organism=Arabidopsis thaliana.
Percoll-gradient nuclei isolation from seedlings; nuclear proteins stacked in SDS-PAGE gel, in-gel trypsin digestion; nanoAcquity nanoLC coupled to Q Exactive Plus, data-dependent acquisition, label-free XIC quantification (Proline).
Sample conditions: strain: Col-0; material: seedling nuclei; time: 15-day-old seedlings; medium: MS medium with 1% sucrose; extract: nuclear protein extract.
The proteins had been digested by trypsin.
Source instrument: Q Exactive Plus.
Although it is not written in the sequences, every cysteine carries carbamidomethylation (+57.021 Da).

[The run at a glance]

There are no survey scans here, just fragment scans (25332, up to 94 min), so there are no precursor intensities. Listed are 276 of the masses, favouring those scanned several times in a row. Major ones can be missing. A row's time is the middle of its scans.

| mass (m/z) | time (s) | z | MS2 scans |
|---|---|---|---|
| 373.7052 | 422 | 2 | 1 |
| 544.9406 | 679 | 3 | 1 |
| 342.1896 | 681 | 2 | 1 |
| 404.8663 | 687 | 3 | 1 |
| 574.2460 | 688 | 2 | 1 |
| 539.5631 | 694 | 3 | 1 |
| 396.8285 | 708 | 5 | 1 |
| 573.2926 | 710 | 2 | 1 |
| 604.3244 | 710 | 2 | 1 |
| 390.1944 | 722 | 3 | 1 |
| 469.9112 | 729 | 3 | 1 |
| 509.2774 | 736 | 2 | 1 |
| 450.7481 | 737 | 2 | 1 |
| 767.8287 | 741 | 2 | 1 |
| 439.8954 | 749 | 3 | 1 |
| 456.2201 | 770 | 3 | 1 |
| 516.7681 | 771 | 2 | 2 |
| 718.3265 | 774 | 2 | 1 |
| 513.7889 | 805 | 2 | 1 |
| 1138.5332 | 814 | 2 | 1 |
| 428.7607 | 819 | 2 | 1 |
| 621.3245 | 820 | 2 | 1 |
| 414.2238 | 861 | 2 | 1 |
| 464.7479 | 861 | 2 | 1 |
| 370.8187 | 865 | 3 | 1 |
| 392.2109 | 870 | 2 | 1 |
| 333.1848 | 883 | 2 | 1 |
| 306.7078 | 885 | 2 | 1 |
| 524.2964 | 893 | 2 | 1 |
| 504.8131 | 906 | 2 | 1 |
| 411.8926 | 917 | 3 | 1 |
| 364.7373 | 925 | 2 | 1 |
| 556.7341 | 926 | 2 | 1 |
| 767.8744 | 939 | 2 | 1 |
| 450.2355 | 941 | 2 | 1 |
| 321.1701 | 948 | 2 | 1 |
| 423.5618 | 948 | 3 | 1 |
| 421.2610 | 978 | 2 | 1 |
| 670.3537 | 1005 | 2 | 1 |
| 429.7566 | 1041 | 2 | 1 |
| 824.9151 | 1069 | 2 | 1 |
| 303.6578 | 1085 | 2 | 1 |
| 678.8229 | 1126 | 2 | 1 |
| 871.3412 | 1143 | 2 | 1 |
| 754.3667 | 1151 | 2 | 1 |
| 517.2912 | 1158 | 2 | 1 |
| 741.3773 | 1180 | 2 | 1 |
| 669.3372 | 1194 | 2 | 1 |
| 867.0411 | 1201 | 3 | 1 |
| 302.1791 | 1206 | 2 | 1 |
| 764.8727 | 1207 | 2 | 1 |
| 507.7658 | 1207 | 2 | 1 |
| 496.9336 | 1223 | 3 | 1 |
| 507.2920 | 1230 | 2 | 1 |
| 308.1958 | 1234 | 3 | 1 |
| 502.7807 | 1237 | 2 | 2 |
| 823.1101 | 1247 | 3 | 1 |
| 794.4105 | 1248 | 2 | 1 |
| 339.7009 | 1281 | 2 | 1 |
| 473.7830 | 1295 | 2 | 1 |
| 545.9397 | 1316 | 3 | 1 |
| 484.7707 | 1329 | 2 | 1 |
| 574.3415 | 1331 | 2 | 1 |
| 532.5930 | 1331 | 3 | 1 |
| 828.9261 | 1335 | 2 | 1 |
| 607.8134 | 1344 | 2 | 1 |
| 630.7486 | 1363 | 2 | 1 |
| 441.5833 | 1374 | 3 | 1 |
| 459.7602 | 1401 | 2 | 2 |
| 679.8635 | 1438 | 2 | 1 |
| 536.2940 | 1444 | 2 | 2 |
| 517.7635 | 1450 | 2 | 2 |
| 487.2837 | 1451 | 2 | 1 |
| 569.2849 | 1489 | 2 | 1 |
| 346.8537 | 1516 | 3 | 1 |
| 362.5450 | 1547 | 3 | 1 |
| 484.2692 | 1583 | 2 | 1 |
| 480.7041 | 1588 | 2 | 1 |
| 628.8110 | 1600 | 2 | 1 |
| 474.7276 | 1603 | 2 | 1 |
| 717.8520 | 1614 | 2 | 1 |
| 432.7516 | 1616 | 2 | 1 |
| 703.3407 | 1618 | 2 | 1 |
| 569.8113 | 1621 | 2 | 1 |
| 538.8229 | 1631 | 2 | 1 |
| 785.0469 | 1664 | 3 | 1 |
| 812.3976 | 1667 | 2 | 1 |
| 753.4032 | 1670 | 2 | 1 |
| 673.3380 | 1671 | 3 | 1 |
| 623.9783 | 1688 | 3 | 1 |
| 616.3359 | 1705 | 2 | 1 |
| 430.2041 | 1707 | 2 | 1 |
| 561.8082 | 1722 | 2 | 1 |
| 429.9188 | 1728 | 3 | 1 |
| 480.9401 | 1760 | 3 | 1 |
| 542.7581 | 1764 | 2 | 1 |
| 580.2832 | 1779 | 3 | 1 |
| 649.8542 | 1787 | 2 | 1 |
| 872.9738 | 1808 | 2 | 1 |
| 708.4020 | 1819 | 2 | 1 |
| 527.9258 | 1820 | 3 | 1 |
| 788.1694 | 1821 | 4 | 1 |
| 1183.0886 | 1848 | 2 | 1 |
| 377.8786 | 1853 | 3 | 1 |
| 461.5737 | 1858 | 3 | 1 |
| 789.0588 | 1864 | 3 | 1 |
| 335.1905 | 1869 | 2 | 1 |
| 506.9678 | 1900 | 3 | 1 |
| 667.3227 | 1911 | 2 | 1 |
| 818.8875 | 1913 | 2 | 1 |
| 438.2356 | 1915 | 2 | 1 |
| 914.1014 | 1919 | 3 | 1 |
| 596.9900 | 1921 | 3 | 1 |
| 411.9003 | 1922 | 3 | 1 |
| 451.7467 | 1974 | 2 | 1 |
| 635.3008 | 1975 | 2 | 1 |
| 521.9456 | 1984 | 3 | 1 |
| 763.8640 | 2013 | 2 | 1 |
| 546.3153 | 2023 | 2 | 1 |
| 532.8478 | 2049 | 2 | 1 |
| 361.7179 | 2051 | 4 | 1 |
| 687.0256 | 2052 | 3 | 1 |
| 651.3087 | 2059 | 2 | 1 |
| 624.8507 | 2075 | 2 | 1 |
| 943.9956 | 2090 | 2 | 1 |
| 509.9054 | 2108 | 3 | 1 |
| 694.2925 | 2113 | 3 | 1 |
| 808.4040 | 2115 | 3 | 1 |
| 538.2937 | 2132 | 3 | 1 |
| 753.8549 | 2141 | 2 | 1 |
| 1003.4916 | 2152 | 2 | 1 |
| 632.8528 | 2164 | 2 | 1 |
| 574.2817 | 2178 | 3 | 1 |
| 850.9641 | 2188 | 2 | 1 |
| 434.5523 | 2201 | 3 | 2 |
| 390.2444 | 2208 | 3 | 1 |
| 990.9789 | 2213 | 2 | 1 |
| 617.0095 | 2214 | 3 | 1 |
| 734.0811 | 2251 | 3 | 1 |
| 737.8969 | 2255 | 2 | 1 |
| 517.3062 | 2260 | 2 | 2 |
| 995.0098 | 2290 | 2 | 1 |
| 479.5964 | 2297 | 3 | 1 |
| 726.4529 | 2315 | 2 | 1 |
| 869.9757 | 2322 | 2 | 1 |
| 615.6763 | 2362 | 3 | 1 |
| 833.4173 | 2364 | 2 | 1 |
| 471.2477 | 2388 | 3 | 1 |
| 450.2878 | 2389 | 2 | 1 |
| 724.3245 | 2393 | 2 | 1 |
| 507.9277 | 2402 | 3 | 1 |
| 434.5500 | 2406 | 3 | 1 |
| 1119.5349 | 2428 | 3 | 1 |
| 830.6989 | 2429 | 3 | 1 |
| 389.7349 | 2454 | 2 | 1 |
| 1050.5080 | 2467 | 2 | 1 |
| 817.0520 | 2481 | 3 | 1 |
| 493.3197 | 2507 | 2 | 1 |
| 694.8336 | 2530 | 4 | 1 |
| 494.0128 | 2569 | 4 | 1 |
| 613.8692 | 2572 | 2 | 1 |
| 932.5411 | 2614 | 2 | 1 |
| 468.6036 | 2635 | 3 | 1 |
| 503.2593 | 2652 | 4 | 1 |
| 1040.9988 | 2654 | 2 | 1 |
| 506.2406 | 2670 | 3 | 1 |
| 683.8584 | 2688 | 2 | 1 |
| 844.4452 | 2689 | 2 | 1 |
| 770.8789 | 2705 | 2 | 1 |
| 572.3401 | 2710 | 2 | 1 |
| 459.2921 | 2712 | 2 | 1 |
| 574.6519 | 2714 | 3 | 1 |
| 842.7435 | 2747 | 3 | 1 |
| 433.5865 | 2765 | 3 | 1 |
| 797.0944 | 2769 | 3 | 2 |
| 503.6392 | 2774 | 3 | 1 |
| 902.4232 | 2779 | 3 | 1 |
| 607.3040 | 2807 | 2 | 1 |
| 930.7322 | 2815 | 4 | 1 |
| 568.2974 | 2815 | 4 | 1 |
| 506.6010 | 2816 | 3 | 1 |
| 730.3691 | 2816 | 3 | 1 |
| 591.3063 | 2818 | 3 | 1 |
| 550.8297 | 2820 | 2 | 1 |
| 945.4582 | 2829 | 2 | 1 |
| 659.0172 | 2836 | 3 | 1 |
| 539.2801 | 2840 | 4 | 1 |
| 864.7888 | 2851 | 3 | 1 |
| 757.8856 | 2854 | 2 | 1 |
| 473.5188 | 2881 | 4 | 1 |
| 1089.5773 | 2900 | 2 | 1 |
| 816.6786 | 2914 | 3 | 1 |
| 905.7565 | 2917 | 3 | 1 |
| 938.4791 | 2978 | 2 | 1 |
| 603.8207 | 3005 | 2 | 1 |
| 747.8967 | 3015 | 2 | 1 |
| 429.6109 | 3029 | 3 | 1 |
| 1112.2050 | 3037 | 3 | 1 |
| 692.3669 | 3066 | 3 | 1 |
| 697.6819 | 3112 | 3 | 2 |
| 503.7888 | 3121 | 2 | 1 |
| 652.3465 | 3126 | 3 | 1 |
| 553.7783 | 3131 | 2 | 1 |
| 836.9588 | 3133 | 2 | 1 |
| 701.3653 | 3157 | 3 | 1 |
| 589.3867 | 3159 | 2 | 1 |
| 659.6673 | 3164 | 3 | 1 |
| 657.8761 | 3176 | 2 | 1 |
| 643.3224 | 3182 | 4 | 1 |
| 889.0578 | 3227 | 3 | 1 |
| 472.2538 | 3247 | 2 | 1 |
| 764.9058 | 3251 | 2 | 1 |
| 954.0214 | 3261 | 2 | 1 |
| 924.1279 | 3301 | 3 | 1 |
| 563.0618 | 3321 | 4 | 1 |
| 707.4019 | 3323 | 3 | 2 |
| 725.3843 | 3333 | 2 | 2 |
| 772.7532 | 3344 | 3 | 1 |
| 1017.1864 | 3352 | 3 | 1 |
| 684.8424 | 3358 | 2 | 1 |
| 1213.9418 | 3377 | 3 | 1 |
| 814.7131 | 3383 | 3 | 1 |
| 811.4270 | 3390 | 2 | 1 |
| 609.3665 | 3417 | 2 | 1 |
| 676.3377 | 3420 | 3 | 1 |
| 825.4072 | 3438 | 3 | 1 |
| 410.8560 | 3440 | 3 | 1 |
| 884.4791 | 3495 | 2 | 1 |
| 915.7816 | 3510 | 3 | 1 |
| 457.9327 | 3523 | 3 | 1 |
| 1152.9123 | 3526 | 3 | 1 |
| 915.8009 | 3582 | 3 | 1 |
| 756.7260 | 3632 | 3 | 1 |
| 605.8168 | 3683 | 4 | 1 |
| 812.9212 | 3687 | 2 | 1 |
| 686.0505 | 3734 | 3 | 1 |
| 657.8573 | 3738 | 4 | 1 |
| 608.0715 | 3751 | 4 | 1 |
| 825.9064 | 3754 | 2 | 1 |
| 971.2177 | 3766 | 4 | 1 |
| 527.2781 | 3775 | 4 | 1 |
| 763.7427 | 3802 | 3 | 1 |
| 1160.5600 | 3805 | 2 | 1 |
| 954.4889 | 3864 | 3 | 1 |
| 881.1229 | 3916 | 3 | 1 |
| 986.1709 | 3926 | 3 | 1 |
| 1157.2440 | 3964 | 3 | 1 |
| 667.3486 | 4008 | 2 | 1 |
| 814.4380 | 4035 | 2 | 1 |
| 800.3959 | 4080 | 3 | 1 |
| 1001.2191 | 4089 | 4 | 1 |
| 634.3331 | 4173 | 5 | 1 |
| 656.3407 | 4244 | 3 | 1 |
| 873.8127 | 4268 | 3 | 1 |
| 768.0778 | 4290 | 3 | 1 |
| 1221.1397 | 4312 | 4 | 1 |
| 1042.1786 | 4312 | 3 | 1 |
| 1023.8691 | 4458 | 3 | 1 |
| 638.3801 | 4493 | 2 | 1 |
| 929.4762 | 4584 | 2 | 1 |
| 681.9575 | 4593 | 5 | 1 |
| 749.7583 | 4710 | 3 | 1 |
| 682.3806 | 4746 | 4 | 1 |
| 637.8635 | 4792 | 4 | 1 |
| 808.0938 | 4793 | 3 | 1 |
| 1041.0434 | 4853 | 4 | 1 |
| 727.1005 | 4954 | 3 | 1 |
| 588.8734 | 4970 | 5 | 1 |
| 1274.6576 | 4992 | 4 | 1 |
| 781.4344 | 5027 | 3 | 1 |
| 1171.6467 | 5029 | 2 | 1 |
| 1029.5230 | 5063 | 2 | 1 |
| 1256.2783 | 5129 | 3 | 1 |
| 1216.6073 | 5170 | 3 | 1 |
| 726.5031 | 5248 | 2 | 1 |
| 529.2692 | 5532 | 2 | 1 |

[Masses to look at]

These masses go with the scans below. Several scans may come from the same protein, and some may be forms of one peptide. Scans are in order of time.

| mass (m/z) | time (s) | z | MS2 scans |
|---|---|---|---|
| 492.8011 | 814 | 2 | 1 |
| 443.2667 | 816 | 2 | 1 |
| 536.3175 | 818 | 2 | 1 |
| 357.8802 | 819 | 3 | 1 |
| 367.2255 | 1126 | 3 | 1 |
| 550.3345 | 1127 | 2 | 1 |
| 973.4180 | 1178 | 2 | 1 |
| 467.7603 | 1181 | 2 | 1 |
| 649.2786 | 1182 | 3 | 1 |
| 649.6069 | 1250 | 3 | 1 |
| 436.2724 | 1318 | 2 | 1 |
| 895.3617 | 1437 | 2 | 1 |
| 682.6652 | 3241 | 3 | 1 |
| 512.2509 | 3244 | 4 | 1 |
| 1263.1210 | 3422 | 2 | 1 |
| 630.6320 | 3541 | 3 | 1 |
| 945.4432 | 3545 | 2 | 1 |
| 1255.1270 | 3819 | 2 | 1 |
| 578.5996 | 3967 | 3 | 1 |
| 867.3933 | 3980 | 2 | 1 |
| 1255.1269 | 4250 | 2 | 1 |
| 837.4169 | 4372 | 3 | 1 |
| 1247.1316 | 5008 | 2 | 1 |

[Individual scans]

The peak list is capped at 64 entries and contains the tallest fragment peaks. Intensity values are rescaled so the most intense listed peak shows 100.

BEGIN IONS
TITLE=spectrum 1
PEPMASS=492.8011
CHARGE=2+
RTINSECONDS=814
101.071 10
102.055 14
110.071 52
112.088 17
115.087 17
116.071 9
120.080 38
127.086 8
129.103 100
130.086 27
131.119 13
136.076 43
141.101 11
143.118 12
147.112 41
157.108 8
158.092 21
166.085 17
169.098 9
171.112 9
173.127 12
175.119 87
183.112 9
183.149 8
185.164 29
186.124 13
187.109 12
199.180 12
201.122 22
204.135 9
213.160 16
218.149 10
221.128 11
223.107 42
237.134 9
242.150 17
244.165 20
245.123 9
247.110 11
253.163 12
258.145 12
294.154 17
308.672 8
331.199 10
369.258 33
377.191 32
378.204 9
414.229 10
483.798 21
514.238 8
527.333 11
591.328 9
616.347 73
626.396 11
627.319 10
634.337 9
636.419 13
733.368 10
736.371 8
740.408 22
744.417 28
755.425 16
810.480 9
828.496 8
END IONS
First choice: VLRPAVSSR (0.90)
Source protein: 23.6 kDa heat shock protein, mitochondrial (HSP23.6, Q96331)
Peak labels: 175.119 -> y1+, 616.347 -> y6+, 369.258 -> b3+, 185.164 -> a2+, 158.092 -> y1-NH3+, 483.798 -> prec-H2O++, 112.088 -> imm R-NH3, 755.425 -> y7-NH3+, 213.160 -> b2+, 636.419 -> b6+, 258.145 -> internal AVS, 810.480 -> b8+, 245.123 -> y2-NH3+, 157.108 -> y1-H2O+, 308.672 -> y6++

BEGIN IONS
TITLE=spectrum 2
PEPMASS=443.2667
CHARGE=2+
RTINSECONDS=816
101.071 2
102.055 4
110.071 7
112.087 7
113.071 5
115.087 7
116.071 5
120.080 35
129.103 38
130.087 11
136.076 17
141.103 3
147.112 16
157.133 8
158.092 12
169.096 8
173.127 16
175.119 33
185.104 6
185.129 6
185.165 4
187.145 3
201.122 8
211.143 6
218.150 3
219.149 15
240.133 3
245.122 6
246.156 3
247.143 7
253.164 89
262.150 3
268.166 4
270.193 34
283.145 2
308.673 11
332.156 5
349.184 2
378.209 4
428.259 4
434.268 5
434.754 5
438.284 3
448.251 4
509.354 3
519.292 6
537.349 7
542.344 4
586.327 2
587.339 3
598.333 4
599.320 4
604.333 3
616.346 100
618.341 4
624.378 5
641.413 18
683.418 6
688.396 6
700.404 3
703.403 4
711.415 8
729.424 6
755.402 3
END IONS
Against scan 1, this peptide measures about 99.07 Da lighter. Shared peaks include that scan's y1+, y6+ and y6++. Shifted by that mass: that scan's b3+ to 270.193 (b2+ here), b6+ to 537.349 (b5+ here), b8+ to 711.415 (b7+ here).
First choice: LRPAVSSR (0.99)
Source protein: 23.6 kDa heat shock protein, mitochondrial (HSP23.6, Q96331)
Peak labels: 616.346 -> y6+, 253.164 -> b2-NH3+, 270.193 -> b2+, 175.119 -> y1+, 158.092 -> y1-NH3+, 308.673 -> y6++, 169.096 -> internal PA, 711.415 -> b7+, 537.349 -> b5+, 112.087 -> imm R-NH3, 245.122 -> y2-NH3+, 519.292 -> y5+, 683.418 -> a7+, 624.378 -> b6+, 434.754 -> prec-NH3++, 434.268 -> prec-H2O++, 332.156 -> y3-NH3+, 448.251 -> y4+, 599.320 -> y6-NH3+, 598.333 -> y6-H2O+, 268.166 -> internal PAV, 378.209 -> y7-NH3++, 262.150 -> y2+, 509.354 -> a5+, 141.103 -> internal PA-CO, 755.402 -> y7-NH3+, 438.284 -> b4+, 349.184 -> y3+

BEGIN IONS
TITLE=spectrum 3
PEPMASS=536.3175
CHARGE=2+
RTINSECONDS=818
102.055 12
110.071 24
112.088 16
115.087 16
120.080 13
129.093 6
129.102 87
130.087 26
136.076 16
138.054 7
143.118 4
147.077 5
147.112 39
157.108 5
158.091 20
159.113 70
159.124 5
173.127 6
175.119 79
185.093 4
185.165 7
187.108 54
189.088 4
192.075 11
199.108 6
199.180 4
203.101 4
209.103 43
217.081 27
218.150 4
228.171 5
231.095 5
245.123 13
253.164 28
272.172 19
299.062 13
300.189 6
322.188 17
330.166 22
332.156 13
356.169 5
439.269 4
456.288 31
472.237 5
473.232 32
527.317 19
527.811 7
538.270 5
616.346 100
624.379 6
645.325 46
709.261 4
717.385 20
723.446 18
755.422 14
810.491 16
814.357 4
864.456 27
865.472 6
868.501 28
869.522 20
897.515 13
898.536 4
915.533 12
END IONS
Against scan 1, this peptide measures about 87.03 Da heavier. The peaks in common include scan 1's y1+ and y6+. Shifted by that mass: scan 1's b2+ to 300.189 (b3+ here), b3+ to 456.288 (b4+ here), b6+ to 723.446 (b7+ here), b8+ to 897.515 (b9+ here).
First choice: SVLRPAVSSR (0.99)
Source protein: 23.6 kDa heat shock protein, mitochondrial (HSP23.6, Q96331)
Peak labels: 616.346 -> y6+, 175.119 -> y1+, 159.113 -> a2+, 187.108 -> b2+, 456.288 -> b4+, 868.501 -> y8-NH3+, 158.091 -> y1-NH3+, 869.522 -> a9+, 527.317 -> prec-H2O++, 723.446 -> b7+, 112.088 -> imm R-NH3, 810.491 -> b8+, 755.422 -> y7-NH3+, 897.515 -> b9+, 332.156 -> y3-NH3+, 245.123 -> y2-NH3+, 527.811 -> prec-NH3++, 624.379 -> b6+, 300.189 -> b3+, 157.108 -> y1-H2O+, 439.269 -> b4-NH3+

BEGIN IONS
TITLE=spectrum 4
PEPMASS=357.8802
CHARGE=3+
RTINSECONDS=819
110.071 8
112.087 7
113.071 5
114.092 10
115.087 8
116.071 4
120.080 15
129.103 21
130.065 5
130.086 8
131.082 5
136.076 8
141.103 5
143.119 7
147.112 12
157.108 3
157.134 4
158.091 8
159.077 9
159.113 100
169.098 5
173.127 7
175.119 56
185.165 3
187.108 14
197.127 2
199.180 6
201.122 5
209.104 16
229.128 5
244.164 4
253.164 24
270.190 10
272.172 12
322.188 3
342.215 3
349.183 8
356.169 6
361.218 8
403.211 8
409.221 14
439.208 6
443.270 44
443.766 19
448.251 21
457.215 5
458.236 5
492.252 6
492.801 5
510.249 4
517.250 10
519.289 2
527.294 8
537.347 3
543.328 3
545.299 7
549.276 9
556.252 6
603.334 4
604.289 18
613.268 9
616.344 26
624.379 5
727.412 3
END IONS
The same neutral mass as scan 3, at another charge and at about the same time. The peaks in common include that scan's b2+, b6+, y1+ and y6+.
First choice: SVLRPAVSSR (0.99)
Source protein: 23.6 kDa heat shock protein, mitochondrial (HSP23.6, Q96331)
Peak labels: 159.113 -> a2+, 175.119 -> y1+, 443.270 -> y8++, 616.344 -> y6+, 448.251 -> y4+, 187.108 -> b2+, 158.091 -> y1-NH3+, 349.183 -> y3+, 112.087 -> imm R-NH3, 169.098 -> b2-H2O+, 624.379 -> b6+, 492.801 -> y9++, 157.108 -> y1-H2O+, 519.289 -> y5+

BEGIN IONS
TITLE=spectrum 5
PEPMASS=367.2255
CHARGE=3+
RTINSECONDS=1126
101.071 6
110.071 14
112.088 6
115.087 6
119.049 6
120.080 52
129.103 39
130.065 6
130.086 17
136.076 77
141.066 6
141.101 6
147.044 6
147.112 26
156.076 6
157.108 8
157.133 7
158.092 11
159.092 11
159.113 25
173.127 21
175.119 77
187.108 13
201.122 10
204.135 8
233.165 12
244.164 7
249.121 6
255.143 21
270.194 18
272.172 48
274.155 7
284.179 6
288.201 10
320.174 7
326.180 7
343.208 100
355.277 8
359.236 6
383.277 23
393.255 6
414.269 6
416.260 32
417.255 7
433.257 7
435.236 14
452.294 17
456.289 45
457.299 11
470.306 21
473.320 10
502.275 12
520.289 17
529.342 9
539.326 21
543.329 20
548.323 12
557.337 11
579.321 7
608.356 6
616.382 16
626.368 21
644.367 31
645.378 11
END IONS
First choice: RLLSSSIAPR (0.99)
Source protein: 23.6 kDa heat shock protein, mitochondrial (HSP23.6, Q96331)
Peak labels: 343.208 -> y3+, 175.119 -> y1+, 272.172 -> y2+, 456.289 -> y4+, 644.367 -> b6+, 383.277 -> b3+, 539.326 -> b5-H2O+, 626.368 -> b6-H2O+, 470.306 -> b4+, 255.143 -> y2-NH3+, 173.127 -> internal LS-CO, 543.329 -> y5+, 270.194 -> b2+, 452.294 -> b4-H2O+, 616.382 -> a6+, 557.337 -> b5+, 158.092 -> y1-NH3+, 201.122 -> internal LS, 529.342 -> a5+, 157.108 -> y1-H2O+, 355.277 -> a3+, 326.180 -> y3-NH3+, 112.088 -> imm R-NH3

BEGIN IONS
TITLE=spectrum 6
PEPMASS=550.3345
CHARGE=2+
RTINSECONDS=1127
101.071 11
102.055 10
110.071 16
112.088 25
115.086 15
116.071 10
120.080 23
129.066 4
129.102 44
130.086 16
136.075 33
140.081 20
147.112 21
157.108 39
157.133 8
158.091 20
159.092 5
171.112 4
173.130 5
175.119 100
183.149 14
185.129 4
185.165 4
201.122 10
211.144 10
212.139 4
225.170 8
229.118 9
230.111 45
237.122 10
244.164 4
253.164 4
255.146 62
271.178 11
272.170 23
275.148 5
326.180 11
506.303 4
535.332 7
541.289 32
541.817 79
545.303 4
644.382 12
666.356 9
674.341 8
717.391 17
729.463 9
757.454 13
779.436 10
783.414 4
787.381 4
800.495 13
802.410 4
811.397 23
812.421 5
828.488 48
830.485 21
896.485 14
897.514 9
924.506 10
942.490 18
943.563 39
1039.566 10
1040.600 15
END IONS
Same neutral mass as scan 5, at another charge and at about the same time. Shared peaks include scan 5's b6+, y1+ and y2+.
First choice: RLLSSSIAPR (0.99)
Source protein: 23.6 kDa heat shock protein, mitochondrial (HSP23.6, Q96331)
Peak labels: 175.119 -> y1+, 541.817 -> prec-NH3++, 255.146 -> y2-NH3+, 828.488 -> b8+, 157.108 -> y1-H2O+, 943.563 -> y9+, 112.088 -> imm R-NH3, 272.170 -> y2+, 830.485 -> y8+, 158.091 -> y1-NH3+, 717.391 -> y7+, 757.454 -> b7+, 800.495 -> a8+, 644.382 -> b6+, 326.180 -> y3-NH3+, 201.122 -> internal LS, 729.463 -> a7+, 157.133 -> internal IA-CO, 173.130 -> internal LS-CO, 253.164 -> b2-NH3+, 185.129 -> internal IA

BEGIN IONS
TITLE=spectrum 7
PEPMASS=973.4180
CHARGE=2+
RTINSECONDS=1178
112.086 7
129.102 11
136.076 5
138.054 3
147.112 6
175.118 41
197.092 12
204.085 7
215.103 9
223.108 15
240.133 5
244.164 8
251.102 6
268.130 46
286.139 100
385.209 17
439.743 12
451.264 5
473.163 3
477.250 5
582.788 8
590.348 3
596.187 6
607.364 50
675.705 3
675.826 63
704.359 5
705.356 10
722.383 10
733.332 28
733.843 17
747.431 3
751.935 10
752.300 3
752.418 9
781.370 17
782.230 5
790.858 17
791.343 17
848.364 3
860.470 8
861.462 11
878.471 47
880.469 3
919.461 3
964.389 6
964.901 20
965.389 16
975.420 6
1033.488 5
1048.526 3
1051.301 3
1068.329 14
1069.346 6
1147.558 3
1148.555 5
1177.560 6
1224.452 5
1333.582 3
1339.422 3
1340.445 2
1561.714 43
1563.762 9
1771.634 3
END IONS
First choice: SYDDDGENGDGVDLYRR (0.99)
Source protein: 23.6 kDa heat shock protein, mitochondrial (HSP23.6, Q96331)
Peak labels: 675.826 -> y12++, 607.364 -> y4+, 878.471 -> y7+, 175.118 -> y1+, 733.332 -> y13++, 964.901 -> prec-NH3++, 790.858 -> y14++, 385.209 -> internal GVDL, 223.108 -> a2+, 1068.329 -> b10+, 861.462 -> y7-NH3+, 722.383 -> y5+, 705.356 -> y5-NH3+, 215.103 -> internal VD, 860.470 -> y7-H2O+, 582.788 -> y10++, 112.086 -> imm R-NH3, 251.102 -> b2+, 596.187 -> b5+, 964.389 -> prec-H2O++, 1224.452 -> b12+, 136.076 -> imm Y, 477.250 -> y3-NH3+, 1033.488 -> y9-NH3+, 782.230 -> b7+, 1051.301 -> b10-NH3+, 1339.422 -> b13+, 590.348 -> y4-NH3+, 848.364 -> y15++, 1333.582 -> y12-NH3+, 1147.558 -> y10-NH3+

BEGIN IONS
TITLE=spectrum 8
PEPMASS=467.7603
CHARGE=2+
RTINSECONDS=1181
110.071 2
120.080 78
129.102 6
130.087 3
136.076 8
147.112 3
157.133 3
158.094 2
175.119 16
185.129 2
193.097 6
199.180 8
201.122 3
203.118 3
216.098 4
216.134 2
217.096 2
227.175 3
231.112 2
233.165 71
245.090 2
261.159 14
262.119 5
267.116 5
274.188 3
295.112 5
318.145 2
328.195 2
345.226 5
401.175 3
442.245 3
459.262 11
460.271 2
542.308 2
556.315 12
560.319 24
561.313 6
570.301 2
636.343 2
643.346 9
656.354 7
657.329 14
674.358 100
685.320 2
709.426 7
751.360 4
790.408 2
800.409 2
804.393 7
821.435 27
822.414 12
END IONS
First choice: LFNTNAVR (0.99)
Source protein: 23.6 kDa heat shock protein, mitochondrial (HSP23.6, Q96331)
Peak labels: 674.358 -> y6+, 120.080 -> imm F, 233.165 -> a2+, 821.435 -> y7+, 560.319 -> y5+, 175.119 -> y1+, 657.329 -> y6-NH3+, 261.159 -> b2+, 459.262 -> y4+, 656.354 -> y6-H2O+, 804.393 -> y7-NH3+, 345.226 -> y3+, 262.119 -> internal FN, 216.098 -> internal NT, 274.188 -> y2+, 442.245 -> y4-NH3+, 328.195 -> y3-NH3+, 542.308 -> y5-H2O+, 158.094 -> y1-NH3+

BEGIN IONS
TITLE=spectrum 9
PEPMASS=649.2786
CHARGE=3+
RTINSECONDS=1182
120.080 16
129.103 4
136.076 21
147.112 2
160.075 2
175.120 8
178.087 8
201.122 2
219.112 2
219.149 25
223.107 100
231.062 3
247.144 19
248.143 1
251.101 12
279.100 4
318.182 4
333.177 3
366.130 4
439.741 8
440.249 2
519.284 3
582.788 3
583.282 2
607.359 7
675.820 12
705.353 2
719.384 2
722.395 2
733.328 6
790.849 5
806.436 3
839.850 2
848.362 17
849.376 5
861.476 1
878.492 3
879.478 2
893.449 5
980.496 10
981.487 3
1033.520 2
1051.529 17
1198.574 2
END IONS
Same neutral mass as scan 7, in a different charge state and at about the same time. The peaks in common include scan 7's y1+, y4+, y5+, y10++, y12++, y13++, y14++ and y15++.
First choice: SYDDDGENGDGVDLYRR (0.99)
Source protein: 23.6 kDa heat shock protein, mitochondrial (HSP23.6, Q96331)
Peak labels: 223.107 -> a2+, 136.076 -> imm Y, 848.362 -> y15++, 251.101 -> b2+, 675.820 -> y12++, 175.120 -> y1+, 439.741 -> y7++, 607.359 -> y4+, 733.328 -> y13++, 790.849 -> y14++, 366.130 -> b3+, 878.492 -> y7+, 582.788 -> y10++, 231.062 -> internal DD, 839.850 -> y15-NH3++, 722.395 -> y5+, 1033.520 -> y9-NH3+
Likely interfering peptide: VFASSSTVSVADK (2+, m/z 649.34): 147.112 -> y1+, 247.144 -> b2+, 318.182 -> b3+, 333.177 -> y3+, 893.449 -> y9+, 1051.529 -> y11+

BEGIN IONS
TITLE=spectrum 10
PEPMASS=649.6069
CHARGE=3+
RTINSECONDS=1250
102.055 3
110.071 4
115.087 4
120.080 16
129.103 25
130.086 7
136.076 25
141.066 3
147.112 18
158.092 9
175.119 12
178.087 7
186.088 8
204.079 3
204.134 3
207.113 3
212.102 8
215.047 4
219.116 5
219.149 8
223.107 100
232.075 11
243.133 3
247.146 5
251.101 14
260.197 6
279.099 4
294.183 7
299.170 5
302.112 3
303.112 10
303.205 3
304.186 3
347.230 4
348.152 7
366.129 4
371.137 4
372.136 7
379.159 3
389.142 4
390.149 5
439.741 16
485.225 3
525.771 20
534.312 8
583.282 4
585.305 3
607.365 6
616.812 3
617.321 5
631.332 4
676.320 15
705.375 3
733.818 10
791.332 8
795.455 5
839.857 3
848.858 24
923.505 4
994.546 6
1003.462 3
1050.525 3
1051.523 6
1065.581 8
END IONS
Against scan 7, this peptide measures about 0.98 Da heavier. Shared peaks include scan 7's b2+, y1+ and y4+. Moved by the same mass, divided by the ion's charge: scan 7's y10++ to 583.282, y12++ to 676.320, y13++ to 733.818, y14++ to 791.332, y15++ to 848.858.
First choice: SYDDDGEN(+0.98)GDGVDLYRR (0.99)
Source protein: 23.6 kDa heat shock protein, mitochondrial (HSP23.6, Q96331)
Peak labels: 223.107 -> a2+, 136.076 -> imm Y, 848.858 -> y15++, 525.771 -> y9++, 439.741 -> y7++, 676.320 -> y12++, 251.101 -> b2+, 175.119 -> y1+, 733.818 -> y13++, 158.092 -> y1-NH3+, 791.332 -> y14++, 607.365 -> y4+, 583.282 -> y10++, 366.129 -> b3+, 705.375 -> y5-NH3+, 839.857 -> y15-H2O++, 304.186 -> y4++, 102.055 -> imm E, 1050.525 -> y9+

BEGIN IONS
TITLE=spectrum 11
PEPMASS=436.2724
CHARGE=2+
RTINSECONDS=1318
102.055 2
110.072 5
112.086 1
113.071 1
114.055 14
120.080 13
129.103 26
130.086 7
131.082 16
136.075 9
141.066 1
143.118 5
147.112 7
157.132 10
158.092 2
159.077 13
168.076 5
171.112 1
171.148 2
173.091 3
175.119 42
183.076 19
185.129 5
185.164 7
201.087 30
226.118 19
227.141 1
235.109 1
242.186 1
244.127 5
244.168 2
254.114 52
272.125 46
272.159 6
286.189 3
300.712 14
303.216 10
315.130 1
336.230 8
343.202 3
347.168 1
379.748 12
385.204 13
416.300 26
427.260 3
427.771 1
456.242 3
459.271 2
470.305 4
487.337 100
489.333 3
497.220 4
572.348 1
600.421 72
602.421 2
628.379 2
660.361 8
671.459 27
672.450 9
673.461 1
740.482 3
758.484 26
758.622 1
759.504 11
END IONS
First choice: (+42.01)-ASALALKR (0.99)
Source protein: 23.6 kDa heat shock protein, mitochondrial (HSP23.6, Q96331)
Peak labels: 487.337 -> y4+, 600.421 -> y5+, 254.114 -> b3-H2O+, 272.125 -> b3+, 175.119 -> y1+, 201.087 -> b2+, 671.459 -> y6+, 416.300 -> y3+, 758.484 -> y7+, 183.076 -> b2-H2O+, 131.082 -> internal SA-CO, 300.712 -> y5++, 114.055 -> b1+, 385.204 -> b4+, 159.077 -> internal SA, 379.748 -> y7++, 157.132 -> internal AL-CO, 303.216 -> y2+, 336.230 -> y6++, 272.159 -> internal SAL, 244.127 -> a3+, 185.129 -> internal AL, 470.305 -> y4-NH3+, 427.260 -> prec-H2O++, 456.242 -> b5+, 173.091 -> a2+, 286.189 -> y2-NH3+, 740.482 -> y7-H2O+, 244.168 -> y4++, 158.092 -> y1-NH3+, 112.086 -> imm R-NH3, 242.186 -> internal LK, 141.066 -> internal SA-H2O

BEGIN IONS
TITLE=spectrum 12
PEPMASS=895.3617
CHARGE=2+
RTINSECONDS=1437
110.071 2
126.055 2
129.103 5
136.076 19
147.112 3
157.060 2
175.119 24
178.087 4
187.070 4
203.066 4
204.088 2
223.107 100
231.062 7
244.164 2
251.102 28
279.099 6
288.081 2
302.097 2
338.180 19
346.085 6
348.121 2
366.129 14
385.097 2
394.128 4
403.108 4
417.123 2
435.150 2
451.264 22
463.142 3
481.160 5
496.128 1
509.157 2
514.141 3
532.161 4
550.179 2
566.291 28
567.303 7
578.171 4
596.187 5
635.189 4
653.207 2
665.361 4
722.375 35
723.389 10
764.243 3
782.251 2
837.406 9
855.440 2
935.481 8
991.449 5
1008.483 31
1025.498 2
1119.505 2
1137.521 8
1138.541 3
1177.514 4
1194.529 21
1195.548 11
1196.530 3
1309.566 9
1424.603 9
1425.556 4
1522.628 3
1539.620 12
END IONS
Relative to scan 9, the neutral mass is about 156.11 Da lighter. The peaks in common include that scan's b2+, b3+ and y1+. Moved by the same mass: scan 9's y4+ to 451.264 (y3+ here), y5+ to 566.291 (y4+ here), y7+ to 722.375 (y6+ here).
First choice: SYDDDGENGDGVDLYR (0.99)
Source protein: 23.6 kDa heat shock protein, mitochondrial (HSP23.6, Q96331)
Peak labels: 223.107 -> a2+, 722.375 -> y6+, 1008.483 -> y9+, 566.291 -> y4+, 251.102 -> b2+, 175.119 -> y1+, 451.264 -> y3+, 1194.529 -> y11+, 136.076 -> imm Y, 338.180 -> y2+, 366.129 -> b3+, 1539.620 -> y14+, 1309.566 -> y12+, 837.406 -> y7+, 1424.603 -> y13+, 1137.521 -> y10+, 231.062 -> internal DD, 279.099 -> internal YD, 481.160 -> b4+, 596.187 -> b5+, 991.449 -> y9-NH3+, 578.171 -> b5-H2O+, 1177.514 -> y11-NH3+, 187.070 -> internal GE, 203.066 -> internal DD-CO, 665.361 -> y5+, 403.108 -> internal DDDG, 635.189 -> b6-H2O+, 764.243 -> b7-H2O+, 463.142 -> b4-H2O+, 1119.505 -> y10-H2O+, 302.097 -> internal DGE, 417.123 -> internal DDGE, 288.081 -> internal DDG, 348.121 -> b3-H2O+, 653.207 -> b6+, 782.251 -> b7+

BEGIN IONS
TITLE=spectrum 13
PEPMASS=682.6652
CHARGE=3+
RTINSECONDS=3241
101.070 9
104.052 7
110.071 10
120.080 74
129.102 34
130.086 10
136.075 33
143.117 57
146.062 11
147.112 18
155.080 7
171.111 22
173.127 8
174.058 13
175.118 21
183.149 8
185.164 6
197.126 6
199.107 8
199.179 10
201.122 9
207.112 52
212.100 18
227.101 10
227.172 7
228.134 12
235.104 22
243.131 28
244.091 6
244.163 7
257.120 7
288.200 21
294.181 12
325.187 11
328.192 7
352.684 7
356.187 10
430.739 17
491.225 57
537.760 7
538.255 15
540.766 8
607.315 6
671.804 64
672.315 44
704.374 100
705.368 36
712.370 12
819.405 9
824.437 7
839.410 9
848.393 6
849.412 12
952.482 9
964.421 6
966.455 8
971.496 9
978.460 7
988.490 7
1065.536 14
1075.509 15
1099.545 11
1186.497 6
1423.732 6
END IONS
First choice: RRGDFFSDVFDPFSPTR (0.90)
Source protein: 23.6 kDa heat shock protein, mitochondrial (HSP23.6, Q96331)
Peak labels: 704.374 -> y6+, 120.080 -> imm F, 671.804 -> b11++, 491.225 -> b8++, 243.131 -> b4++, 175.118 -> y1+, 1065.536 -> y9+, 849.412 -> b7-NH3+, 356.187 -> y3-NH3+, 819.405 -> y7+, 966.455 -> y8+, 540.766 -> b9++, 352.684 -> y6++, 964.421 -> b8-NH3+, 607.315 -> y5+

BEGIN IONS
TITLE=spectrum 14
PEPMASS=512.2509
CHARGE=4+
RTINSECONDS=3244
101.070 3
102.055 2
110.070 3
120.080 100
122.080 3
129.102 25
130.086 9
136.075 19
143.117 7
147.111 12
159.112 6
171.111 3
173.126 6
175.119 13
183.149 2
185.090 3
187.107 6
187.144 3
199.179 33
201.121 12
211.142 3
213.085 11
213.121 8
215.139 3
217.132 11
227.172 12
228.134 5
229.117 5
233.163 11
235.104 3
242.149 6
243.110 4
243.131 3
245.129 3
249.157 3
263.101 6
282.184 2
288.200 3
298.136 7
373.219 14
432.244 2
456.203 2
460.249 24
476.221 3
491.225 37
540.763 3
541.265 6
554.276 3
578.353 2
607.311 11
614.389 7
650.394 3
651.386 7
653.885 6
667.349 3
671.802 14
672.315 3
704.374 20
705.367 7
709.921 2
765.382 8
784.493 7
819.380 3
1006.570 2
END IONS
Same neutral mass as scan 13, in a different charge state and at about the same time. Shared peaks include that scan's b4++, b8++, b9++, b11++, y1+, y5+ and y6+.
First choice: RRGDFFSDVFDPFSPTR (0.99)
Source protein: 23.6 kDa heat shock protein, mitochondrial (HSP23.6, Q96331)
Peak labels: 120.080 -> imm F, 491.225 -> b8++, 460.249 -> y4+, 704.374 -> y6+, 373.219 -> y3+, 671.802 -> b11++, 175.119 -> y1+, 217.132 -> internal PF-CO, 607.311 -> y5+, 213.085 -> internal DP, 263.101 -> internal DF, 540.763 -> b9++, 476.221 -> internal RGDF, 245.129 -> internal PF, 243.131 -> b4++, 185.090 -> internal SP

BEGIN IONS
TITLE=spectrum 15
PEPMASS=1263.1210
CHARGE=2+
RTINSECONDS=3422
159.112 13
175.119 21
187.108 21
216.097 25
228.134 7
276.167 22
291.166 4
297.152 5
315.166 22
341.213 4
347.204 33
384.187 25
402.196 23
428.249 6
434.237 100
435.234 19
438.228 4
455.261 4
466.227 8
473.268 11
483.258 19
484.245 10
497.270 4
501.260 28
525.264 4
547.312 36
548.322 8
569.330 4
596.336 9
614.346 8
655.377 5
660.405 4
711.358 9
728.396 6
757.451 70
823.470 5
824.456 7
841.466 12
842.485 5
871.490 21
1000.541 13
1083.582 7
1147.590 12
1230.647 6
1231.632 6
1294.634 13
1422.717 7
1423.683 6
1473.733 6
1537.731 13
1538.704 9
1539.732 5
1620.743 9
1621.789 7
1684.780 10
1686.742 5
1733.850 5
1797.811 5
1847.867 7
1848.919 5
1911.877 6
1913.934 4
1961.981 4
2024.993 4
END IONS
First choice: SVSQVLNLM(+15.99)DQFM(+15.99)ENPLLSATR (0.98)
Source protein: 23.6 kDa heat shock protein, mitochondrial (HSP23.6, Q96331)
Peak labels: 434.237 -> y4+, 757.451 -> y7+, 547.312 -> y5+, 347.204 -> y3+, 501.260 -> b5+, 216.097 -> internal SQ, 384.187 -> b4-H2O+, 402.196 -> b4+, 276.167 -> y2+, 315.166 -> internal VSQ, 175.119 -> y1+, 871.490 -> y8+, 187.108 -> b2+, 483.258 -> b5-H2O+, 159.112 -> a2+, 1294.634 -> y11+, 1537.731 -> y13+, 1000.541 -> y9+, 841.466 -> b8+, 1147.590 -> y10+, 473.268 -> a5+, 1684.780 -> y14+, 484.245 -> b5-NH3+, 596.336 -> b6-H2O+, 711.358 -> b7-NH3+, 614.346 -> b6+, 1422.717 -> y12+, 824.456 -> b8-NH3+, 228.134 -> internal QV, 1083.582 -> y10-CH4SO+, 1473.733 -> y13-CH4SO+, 1911.877 -> y16+, 428.249 -> internal SQVL, 1230.647 -> y11-CH4SO+, 728.396 -> b7+, 1733.850 -> y15-CH4SO+, 823.470 -> b8-H2O+, 660.405 -> y6+, 2024.993 -> y17+, 455.261 -> internal QVLN

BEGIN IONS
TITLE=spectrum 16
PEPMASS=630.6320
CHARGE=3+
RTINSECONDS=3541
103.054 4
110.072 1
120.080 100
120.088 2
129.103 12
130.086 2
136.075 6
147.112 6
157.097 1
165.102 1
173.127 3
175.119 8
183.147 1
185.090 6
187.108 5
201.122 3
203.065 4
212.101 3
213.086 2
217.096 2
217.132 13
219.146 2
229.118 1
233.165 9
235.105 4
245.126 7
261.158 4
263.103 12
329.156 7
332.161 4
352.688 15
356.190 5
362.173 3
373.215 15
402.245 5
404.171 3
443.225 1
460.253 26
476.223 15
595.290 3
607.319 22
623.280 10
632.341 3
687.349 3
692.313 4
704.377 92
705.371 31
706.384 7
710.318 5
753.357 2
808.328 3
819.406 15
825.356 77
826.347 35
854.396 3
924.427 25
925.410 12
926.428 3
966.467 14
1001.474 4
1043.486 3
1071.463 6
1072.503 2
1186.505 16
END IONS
Against scan 13, this peptide measures about 156.10 Da lighter. Shared peaks include that scan's y1+, y5+, y6+, y6++, y7+ and y8+.
First choice: RGDFFSDVFDPFSPTR (0.99)
Source protein: 23.6 kDa heat shock protein, mitochondrial (HSP23.6, Q96331)
Peak labels: 120.080 -> imm F, 704.377 -> y6+, 825.356 -> b7+, 460.253 -> y4+, 924.427 -> b8+, 607.319 -> y5+, 1186.505 -> b10+, 819.406 -> y7+, 476.223 -> b4+, 352.688 -> y6++, 373.215 -> y3+, 966.467 -> y8+, 217.132 -> internal PF-CO, 263.103 -> internal DF, 175.119 -> y1+, 329.156 -> b3+, 245.126 -> internal PF, 185.090 -> internal SP, 356.190 -> y3-NH3+, 710.318 -> b6+, 692.313 -> b6-H2O+, 203.065 -> internal SD, 332.161 -> internal PFS, 687.349 -> y6-NH3+, 362.173 -> internal DVF, 404.171 -> b7-H2O++, 808.328 -> b7-NH3+, 213.086 -> internal DP, 157.097 -> internal SP-CO, 443.225 -> y4-NH3+

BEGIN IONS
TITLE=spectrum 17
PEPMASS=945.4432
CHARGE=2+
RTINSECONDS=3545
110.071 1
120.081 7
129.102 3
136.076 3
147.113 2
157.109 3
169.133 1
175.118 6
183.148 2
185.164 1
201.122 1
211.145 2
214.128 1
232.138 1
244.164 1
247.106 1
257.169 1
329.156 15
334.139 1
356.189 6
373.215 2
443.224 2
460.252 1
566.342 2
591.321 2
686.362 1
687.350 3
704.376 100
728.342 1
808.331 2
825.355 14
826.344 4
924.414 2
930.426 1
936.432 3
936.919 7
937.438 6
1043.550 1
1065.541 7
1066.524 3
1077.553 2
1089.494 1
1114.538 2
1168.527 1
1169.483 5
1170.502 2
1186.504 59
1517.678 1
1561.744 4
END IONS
Same neutral mass as scan 16, at another charge and at about the same time. Shared peaks include that scan's b3+, b7+, b8+, b10+, y1+, y3+, y4+ and y6+.
First choice: RGDFFSDVFDPFSPTR (0.99)
Source protein: 23.6 kDa heat shock protein, mitochondrial (HSP23.6, Q96331)
Peak labels: 704.376 -> y6+, 1186.504 -> b10+, 329.156 -> b3+, 825.355 -> b7+, 120.081 -> imm F, 1065.541 -> y9+, 936.919 -> prec-NH3++, 175.118 -> y1+, 356.189 -> y3-NH3+, 1169.483 -> b10-NH3+, 1561.744 -> y13+, 687.350 -> y6-NH3+, 936.432 -> prec-H2O++, 157.109 -> y1-H2O+, 373.215 -> y3+, 808.331 -> b7-NH3+, 443.224 -> y4-NH3+, 924.414 -> b8+, 686.362 -> y6-H2O+, 460.252 -> y4+, 1517.678 -> b13+, 214.128 -> b2+, 1168.527 -> b10-H2O+

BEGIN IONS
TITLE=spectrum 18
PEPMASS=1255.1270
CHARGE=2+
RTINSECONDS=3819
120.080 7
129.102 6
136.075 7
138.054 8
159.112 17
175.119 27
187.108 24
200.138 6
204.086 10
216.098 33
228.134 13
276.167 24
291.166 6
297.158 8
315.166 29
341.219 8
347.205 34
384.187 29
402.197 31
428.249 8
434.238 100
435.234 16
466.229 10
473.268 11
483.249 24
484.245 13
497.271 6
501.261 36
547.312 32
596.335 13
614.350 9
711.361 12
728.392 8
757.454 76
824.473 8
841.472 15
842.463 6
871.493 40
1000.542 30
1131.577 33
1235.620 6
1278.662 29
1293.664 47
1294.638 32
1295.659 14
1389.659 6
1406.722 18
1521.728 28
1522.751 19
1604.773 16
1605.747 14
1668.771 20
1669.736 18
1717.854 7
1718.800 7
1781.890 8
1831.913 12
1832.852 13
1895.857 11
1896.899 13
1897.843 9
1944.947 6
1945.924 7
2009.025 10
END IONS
Compared with scan 15, the neutral mass is about 15.99 Da lighter. The peaks in common include that scan's y1+, y2+, y3+, y4+, y5+, y7+, y8+ and y9+. Shifted by that mass: scan 15's y10+ to 1131.577, y11+ to 1278.662, y12+ to 1406.722, y13+ to 1521.728, y14+ to 1668.771.
First choice: SVSQVLNLM(+15.99)DQFMENPLLSATR (0.98)
Source protein: 23.6 kDa heat shock protein, mitochondrial (HSP23.6, Q96331)
Peak labels: 434.238 -> y4+, 757.454 -> y7+, 871.493 -> y8+, 501.261 -> b5+, 347.205 -> y3+, 1131.577 -> y10+, 216.098 -> internal SQ, 547.312 -> y5+, 402.197 -> b4+, 1000.542 -> y9+, 315.166 -> internal VSQ, 384.187 -> b4-H2O+, 1278.662 -> y11+, 1521.728 -> y13+, 175.119 -> y1+, 276.167 -> y2+, 483.249 -> b5-H2O+, 187.108 -> b2+, 1668.771 -> y14+, 1406.722 -> y12+, 159.112 -> a2+, 1604.773 -> y14-CH4SO+, 841.472 -> b8+, 228.134 -> internal QV, 596.335 -> b6-H2O+, 484.245 -> b5-NH3+, 1832.852 -> b16-NH3+, 711.361 -> b7-NH3+, 473.268 -> a5+, 614.350 -> b6+, 1781.890 -> y15+, 297.158 -> internal VSQ-H2O, 428.249 -> internal SQVL, 728.392 -> b7+, 341.219 -> internal QVL, 120.080 -> imm F, 1945.924 -> b17-NH3+, 1717.854 -> y15-CH4SO+, 1389.659 -> y12-NH3+, 200.138 -> internal QV-CO, 1944.947 -> b17-H2O+

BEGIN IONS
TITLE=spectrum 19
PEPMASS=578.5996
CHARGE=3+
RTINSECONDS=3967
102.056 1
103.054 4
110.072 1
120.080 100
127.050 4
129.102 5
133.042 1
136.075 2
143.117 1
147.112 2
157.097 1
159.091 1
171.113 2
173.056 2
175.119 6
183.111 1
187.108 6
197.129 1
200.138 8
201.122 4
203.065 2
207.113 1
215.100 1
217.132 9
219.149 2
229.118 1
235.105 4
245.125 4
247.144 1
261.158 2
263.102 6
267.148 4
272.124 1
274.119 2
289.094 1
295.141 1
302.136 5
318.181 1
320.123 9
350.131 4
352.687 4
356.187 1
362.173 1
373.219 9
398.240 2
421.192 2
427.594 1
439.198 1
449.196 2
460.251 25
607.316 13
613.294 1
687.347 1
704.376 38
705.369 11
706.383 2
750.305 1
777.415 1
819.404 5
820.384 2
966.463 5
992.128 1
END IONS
Compared with scan 17, the neutral mass is about 156.09 Da lighter. Shared peaks include scan 17's y1+, y3+, y4+ and y6+. Moved by the same mass: that scan's b3+ to 173.056 (b2+ here).
First choice: GDFFSDVFDPFSPTR (0.99)
Source protein: 23.6 kDa heat shock protein, mitochondrial (HSP23.6, Q96331)
Peak labels: 120.080 -> imm F, 704.376 -> y6+, 460.251 -> y4+, 607.316 -> y5+, 373.219 -> y3+, 320.123 -> b3+, 175.119 -> y1+, 187.108 -> internal DV-CO, 263.102 -> internal DF, 819.404 -> y7+, 966.463 -> y8+, 302.136 -> internal SDV, 267.148 -> internal FF-CO, 350.131 -> internal FSD, 352.687 -> y6++, 203.065 -> internal SD, 219.149 -> internal VF-CO, 173.056 -> b2+, 356.187 -> y3-NH3+, 247.144 -> internal VF, 750.305 -> b7-H2O+, 215.100 -> internal DV, 362.173 -> internal DVF, 295.141 -> internal FF, 687.347 -> y6-NH3+

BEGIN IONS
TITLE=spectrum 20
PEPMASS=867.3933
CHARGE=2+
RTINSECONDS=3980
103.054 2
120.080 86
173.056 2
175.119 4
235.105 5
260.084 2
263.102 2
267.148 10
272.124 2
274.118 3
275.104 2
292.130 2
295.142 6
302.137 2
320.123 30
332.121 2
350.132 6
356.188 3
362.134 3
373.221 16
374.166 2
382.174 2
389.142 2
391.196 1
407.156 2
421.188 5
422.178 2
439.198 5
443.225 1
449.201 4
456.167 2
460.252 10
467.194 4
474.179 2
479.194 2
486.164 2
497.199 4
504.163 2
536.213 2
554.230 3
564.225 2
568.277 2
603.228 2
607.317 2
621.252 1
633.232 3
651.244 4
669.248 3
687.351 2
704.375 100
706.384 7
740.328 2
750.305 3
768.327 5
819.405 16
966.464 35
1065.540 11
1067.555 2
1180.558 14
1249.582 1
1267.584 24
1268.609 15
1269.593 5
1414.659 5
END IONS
Same neutral mass as scan 19, in a different charge state and at about the same time. Recurring here: that scan's b3+, y1+, y3+, y4+, y5+, y6+, y7+ and y8+.
First choice: GDFFSDVFDPFSPTR (0.99)
Source protein: 23.6 kDa heat shock protein, mitochondrial (HSP23.6, Q96331)
Peak labels: 704.375 -> y6+, 120.080 -> imm F, 966.464 -> y8+, 320.123 -> b3+, 1267.584 -> y11+, 819.405 -> y7+, 373.221 -> y3+, 1180.558 -> y10+, 1065.540 -> y9+, 460.252 -> y4+, 267.148 -> internal FF-CO, 295.142 -> internal FF, 350.132 -> internal FSD, 768.327 -> b7+, 439.198 -> a4+, 1414.659 -> y12+, 175.119 -> y1+, 651.244 -> b6-H2O+, 467.194 -> b4+, 449.201 -> internal FSDV, 356.188 -> y3-NH3+, 750.305 -> b7-H2O+, 669.248 -> b6+, 554.230 -> b5+, 292.130 -> a3+, 382.174 -> internal FFS, 173.056 -> b2+, 687.351 -> y6-NH3+, 302.137 -> internal SDV, 263.102 -> internal DF, 740.328 -> a7+, 607.317 -> y5+, 536.213 -> b5-H2O+, 443.225 -> y4-NH3+, 1249.582 -> y11-H2O+

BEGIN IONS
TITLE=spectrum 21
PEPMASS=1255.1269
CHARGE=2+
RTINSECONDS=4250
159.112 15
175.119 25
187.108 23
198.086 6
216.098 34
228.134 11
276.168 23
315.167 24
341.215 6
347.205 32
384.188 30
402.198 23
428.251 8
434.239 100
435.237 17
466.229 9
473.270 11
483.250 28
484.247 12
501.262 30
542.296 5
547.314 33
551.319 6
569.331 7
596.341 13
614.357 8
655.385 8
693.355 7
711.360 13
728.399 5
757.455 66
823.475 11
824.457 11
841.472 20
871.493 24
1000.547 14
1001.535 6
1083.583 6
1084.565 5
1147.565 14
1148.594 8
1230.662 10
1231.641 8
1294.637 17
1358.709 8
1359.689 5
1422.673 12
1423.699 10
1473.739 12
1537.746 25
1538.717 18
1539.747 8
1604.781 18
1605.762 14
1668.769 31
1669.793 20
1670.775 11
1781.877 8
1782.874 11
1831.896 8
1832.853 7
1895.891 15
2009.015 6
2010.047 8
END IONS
The same precursor as scan 18, but 7 min later. A modification may sit on another residue here, which would move the fragments between the two sites. The peaks in common include scan 18's y3+, y4+, y5+, y7+, y8+, y9+, y14+ and y15+.
First choice: SVSQVLNLMDQFM(+15.99)ENPLLSATR (0.99)
Source protein: 23.6 kDa heat shock protein, mitochondrial (HSP23.6, Q96331)
Peak labels: 434.239 -> y4+, 757.455 -> y7+, 216.098 -> internal SQ, 547.314 -> y5+, 347.205 -> y3+, 1668.769 -> y14+, 501.262 -> b5+, 384.188 -> b4-H2O+, 483.250 -> b5-H2O+, 1537.746 -> y13+, 175.119 -> y1+, 315.167 -> internal VSQ, 871.493 -> y8+, 402.198 -> b4+, 187.108 -> b2+, 276.168 -> y2+, 841.472 -> b8+, 1604.781 -> y14-CH4SO+, 1294.637 -> y11+, 1895.891 -> y16+, 159.112 -> a2+, 1147.565 -> y10+, 1000.547 -> y9+, 711.360 -> b7-NH3+, 596.341 -> b6-H2O+, 1473.739 -> y13-CH4SO+, 484.247 -> b5-NH3+, 228.134 -> internal QV, 824.457 -> b8-NH3+, 473.270 -> a5+, 1782.874 -> y15+ iso1, 823.475 -> b8-H2O+, 428.251 -> internal SQVL, 614.357 -> b6+, 1831.896 -> y16-CH4SO+, 1781.877 -> y15+, 1358.709 -> y12-CH4SO+, 1832.853 -> b16-NH3+, 2009.015 -> y17+, 198.086 -> internal SQ-H2O, 1083.583 -> y10-CH4SO+, 728.399 -> b7+

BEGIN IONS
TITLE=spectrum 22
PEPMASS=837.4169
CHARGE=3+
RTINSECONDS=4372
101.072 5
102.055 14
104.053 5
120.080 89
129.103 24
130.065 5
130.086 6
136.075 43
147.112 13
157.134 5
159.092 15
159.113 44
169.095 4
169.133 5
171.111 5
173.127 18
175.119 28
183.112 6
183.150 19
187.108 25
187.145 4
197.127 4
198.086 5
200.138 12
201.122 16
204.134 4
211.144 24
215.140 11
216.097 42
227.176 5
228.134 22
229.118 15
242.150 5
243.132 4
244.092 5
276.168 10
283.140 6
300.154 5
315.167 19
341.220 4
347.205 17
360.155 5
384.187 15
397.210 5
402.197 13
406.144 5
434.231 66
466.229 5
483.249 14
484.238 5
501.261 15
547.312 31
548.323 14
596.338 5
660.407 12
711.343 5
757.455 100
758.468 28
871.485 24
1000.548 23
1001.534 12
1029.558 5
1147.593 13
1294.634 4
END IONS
Against scan 18, this peptide measures about 0.99 Da heavier. Shared peaks include scan 18's y1+, y2+, y3+, y4+, y5+, y7+, y8+ and y9+.
First choice: SVSQVLN(+0.98)LMDQFM(+15.99)ENPLLSATR (0.55); else SVSQVLNLMDQFM(+15.99)ENPLLSATR via the M+1 peak (0.25); else SVSQVLNLMDQ(+0.98)FM(+15.99)ENPLLSATR (0.10)
Either deamidation, or the instrument picked a heavier isotope.
Source protein: 23.6 kDa heat shock protein, mitochondrial (HSP23.6, Q96331)
Peak labels for the leading candidate: 757.455 -> y7+, 120.080 -> imm F, 434.231 -> y4+, 159.113 -> a2+, 216.097 -> internal SQ, 547.312 -> y5+, 175.119 -> y1+, 187.108 -> b2+, 871.485 -> y8+, 211.144 -> internal PL, 1000.548 -> y9+, 228.134 -> internal QV, 183.150 -> internal PL-CO, 315.167 -> internal VSQ, 173.127 -> internal LS-CO, 347.205 -> y3+, 201.122 -> internal LS, 384.187 -> b4-H2O+, 229.118 -> internal LN(+0.98), 501.261 -> b5+, 102.055 -> imm E, 483.249 -> b5-H2O+, 1147.593 -> y10+, 402.197 -> b4+, 200.138 -> internal QV-CO, 660.407 -> y6+, 276.168 -> y2+, 183.112 -> internal LS-H2O, 101.072 -> imm Q, 227.176 -> internal LL, 596.338 -> b6-H2O+, 198.086 -> internal SQ-H2O, 244.092 -> internal DQ, 484.238 -> b5-NH3+, 104.053 -> imm M, 1294.634 -> y11+, 169.095 -> b2-H2O+, 341.220 -> internal QVL

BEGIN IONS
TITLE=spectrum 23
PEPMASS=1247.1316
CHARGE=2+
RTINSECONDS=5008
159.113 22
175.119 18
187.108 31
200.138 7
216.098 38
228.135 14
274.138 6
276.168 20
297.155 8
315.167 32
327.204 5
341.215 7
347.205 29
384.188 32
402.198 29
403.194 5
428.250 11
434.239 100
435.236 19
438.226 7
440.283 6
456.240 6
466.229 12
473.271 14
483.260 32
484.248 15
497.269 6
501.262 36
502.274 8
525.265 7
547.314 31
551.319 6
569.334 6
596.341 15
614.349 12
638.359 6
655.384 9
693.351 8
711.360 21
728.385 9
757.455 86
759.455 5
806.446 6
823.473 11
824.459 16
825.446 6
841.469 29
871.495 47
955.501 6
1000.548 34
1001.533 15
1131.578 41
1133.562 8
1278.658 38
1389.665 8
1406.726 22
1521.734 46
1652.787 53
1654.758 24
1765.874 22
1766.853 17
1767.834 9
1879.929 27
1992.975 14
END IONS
Compared with scan 21, the neutral mass is about 15.99 Da lighter. Shared peaks include that scan's y1+, y2+, y3+, y4+, y5+, y7+, y8+ and y9+. Moved by the same mass: scan 21's y10+ to 1131.578, y11+ to 1278.658, y13+ to 1521.734, y14+ to 1652.787, y15+ to 1765.874.
First choice: SVSQVLNLMDQFMENPLLSATR (0.99)
Source protein: 23.6 kDa heat shock protein, mitochondrial (HSP23.6, Q96331)
Peak labels: 434.239 -> y4+, 757.455 -> y7+, 1652.787 -> y14+, 871.495 -> y8+, 1521.734 -> y13+, 1131.578 -> y10+, 216.098 -> internal SQ, 1278.658 -> y11+, 501.262 -> b5+, 1000.548 -> y9+, 315.167 -> internal VSQ, 384.188 -> b4-H2O+, 483.260 -> b5-H2O+, 547.314 -> y5+, 187.108 -> b2+, 347.205 -> y3+, 841.469 -> b8+, 402.198 -> b4+, 1879.929 -> y16+, 1765.874 -> y15+, 1406.726 -> y12+, 159.113 -> a2+, 711.360 -> b7-NH3+, 276.168 -> y2+, 175.119 -> y1+, 824.459 -> b8-NH3+, 596.341 -> b6-H2O+, 484.248 -> b5-NH3+, 1992.975 -> y17+, 228.135 -> internal QV, 473.271 -> a5+, 614.349 -> b6+, 823.473 -> b8-H2O+, 428.250 -> internal SQVL, 728.385 -> b7+, 1389.665 -> y12-NH3+, 297.155 -> internal VSQ-H2O, 200.138 -> internal QV-CO, 440.283 -> internal VLNL, 274.138 -> b3+, 955.501 -> b9-NH3+, 327.204 -> internal VLN

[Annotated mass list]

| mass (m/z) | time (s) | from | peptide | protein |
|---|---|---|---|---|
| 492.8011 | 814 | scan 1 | VLRPAVSSR | HSP23.6 |
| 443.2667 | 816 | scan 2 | LRPAVSSR | HSP23.6 |
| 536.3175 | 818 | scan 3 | SVLRPAVSSR | HSP23.6 |
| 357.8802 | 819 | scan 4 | SVLRPAVSSR | HSP23.6 |
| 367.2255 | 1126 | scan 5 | RLLSSSIAPR | HSP23.6 |
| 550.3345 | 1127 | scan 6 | RLLSSSIAPR | HSP23.6 |
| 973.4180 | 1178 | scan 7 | SYDDDGENGDGVDLYRR | HSP23.6 |
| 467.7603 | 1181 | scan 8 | LFNTNAVR | HSP23.6 |
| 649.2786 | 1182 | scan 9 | SYDDDGENGDGVDLYRR | HSP23.6 |
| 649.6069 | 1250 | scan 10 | SYDDDGEN(+0.98)GDGVDLYRR | HSP23.6 |
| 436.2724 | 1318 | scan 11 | (+42.01)-ASALALKR | HSP23.6 |
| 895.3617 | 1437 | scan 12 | SYDDDGENGDGVDLYR | HSP23.6 |
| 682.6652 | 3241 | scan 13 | RRGDFFSDVFDPFSPTR | HSP23.6 |
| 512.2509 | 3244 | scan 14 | RRGDFFSDVFDPFSPTR | HSP23.6 |
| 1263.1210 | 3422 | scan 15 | SVSQVLNLM(+15.99)DQFM(+15.99)ENPLLSATR | HSP23.6 |
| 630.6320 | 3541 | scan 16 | RGDFFSDVFDPFSPTR | HSP23.6 |
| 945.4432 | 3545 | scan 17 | RGDFFSDVFDPFSPTR | HSP23.6 |
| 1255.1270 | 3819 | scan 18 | SVSQVLNLM(+15.99)DQFMENPLLSATR | HSP23.6 |
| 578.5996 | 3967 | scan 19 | GDFFSDVFDPFSPTR | HSP23.6 |
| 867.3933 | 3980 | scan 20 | GDFFSDVFDPFSPTR | HSP23.6 |
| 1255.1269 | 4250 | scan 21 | SVSQVLNLMDQFM(+15.99)ENPLLSATR | HSP23.6 |
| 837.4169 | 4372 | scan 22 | SVSQVLN(+0.98)LMDQFM(+15.99)ENPLLSATR (uncertain) | HSP23.6 |
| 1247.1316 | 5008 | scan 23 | SVSQVLNLMDQFMENPLLSATR | HSP23.6 |

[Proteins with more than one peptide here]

- Scans 1, 2, 3, 4, 5, 6, 7, 8, 9, 10, 11, 12, 13, 14, 15, 16, 17, 18, 19, 20, 21, 22 and 23: 12 peptides of 23.6 kDa heat shock protein, mitochondrial (HSP23.6, Q96331). These scans cover residues 2-18, 21-55 and 60-98 of its 210 residues.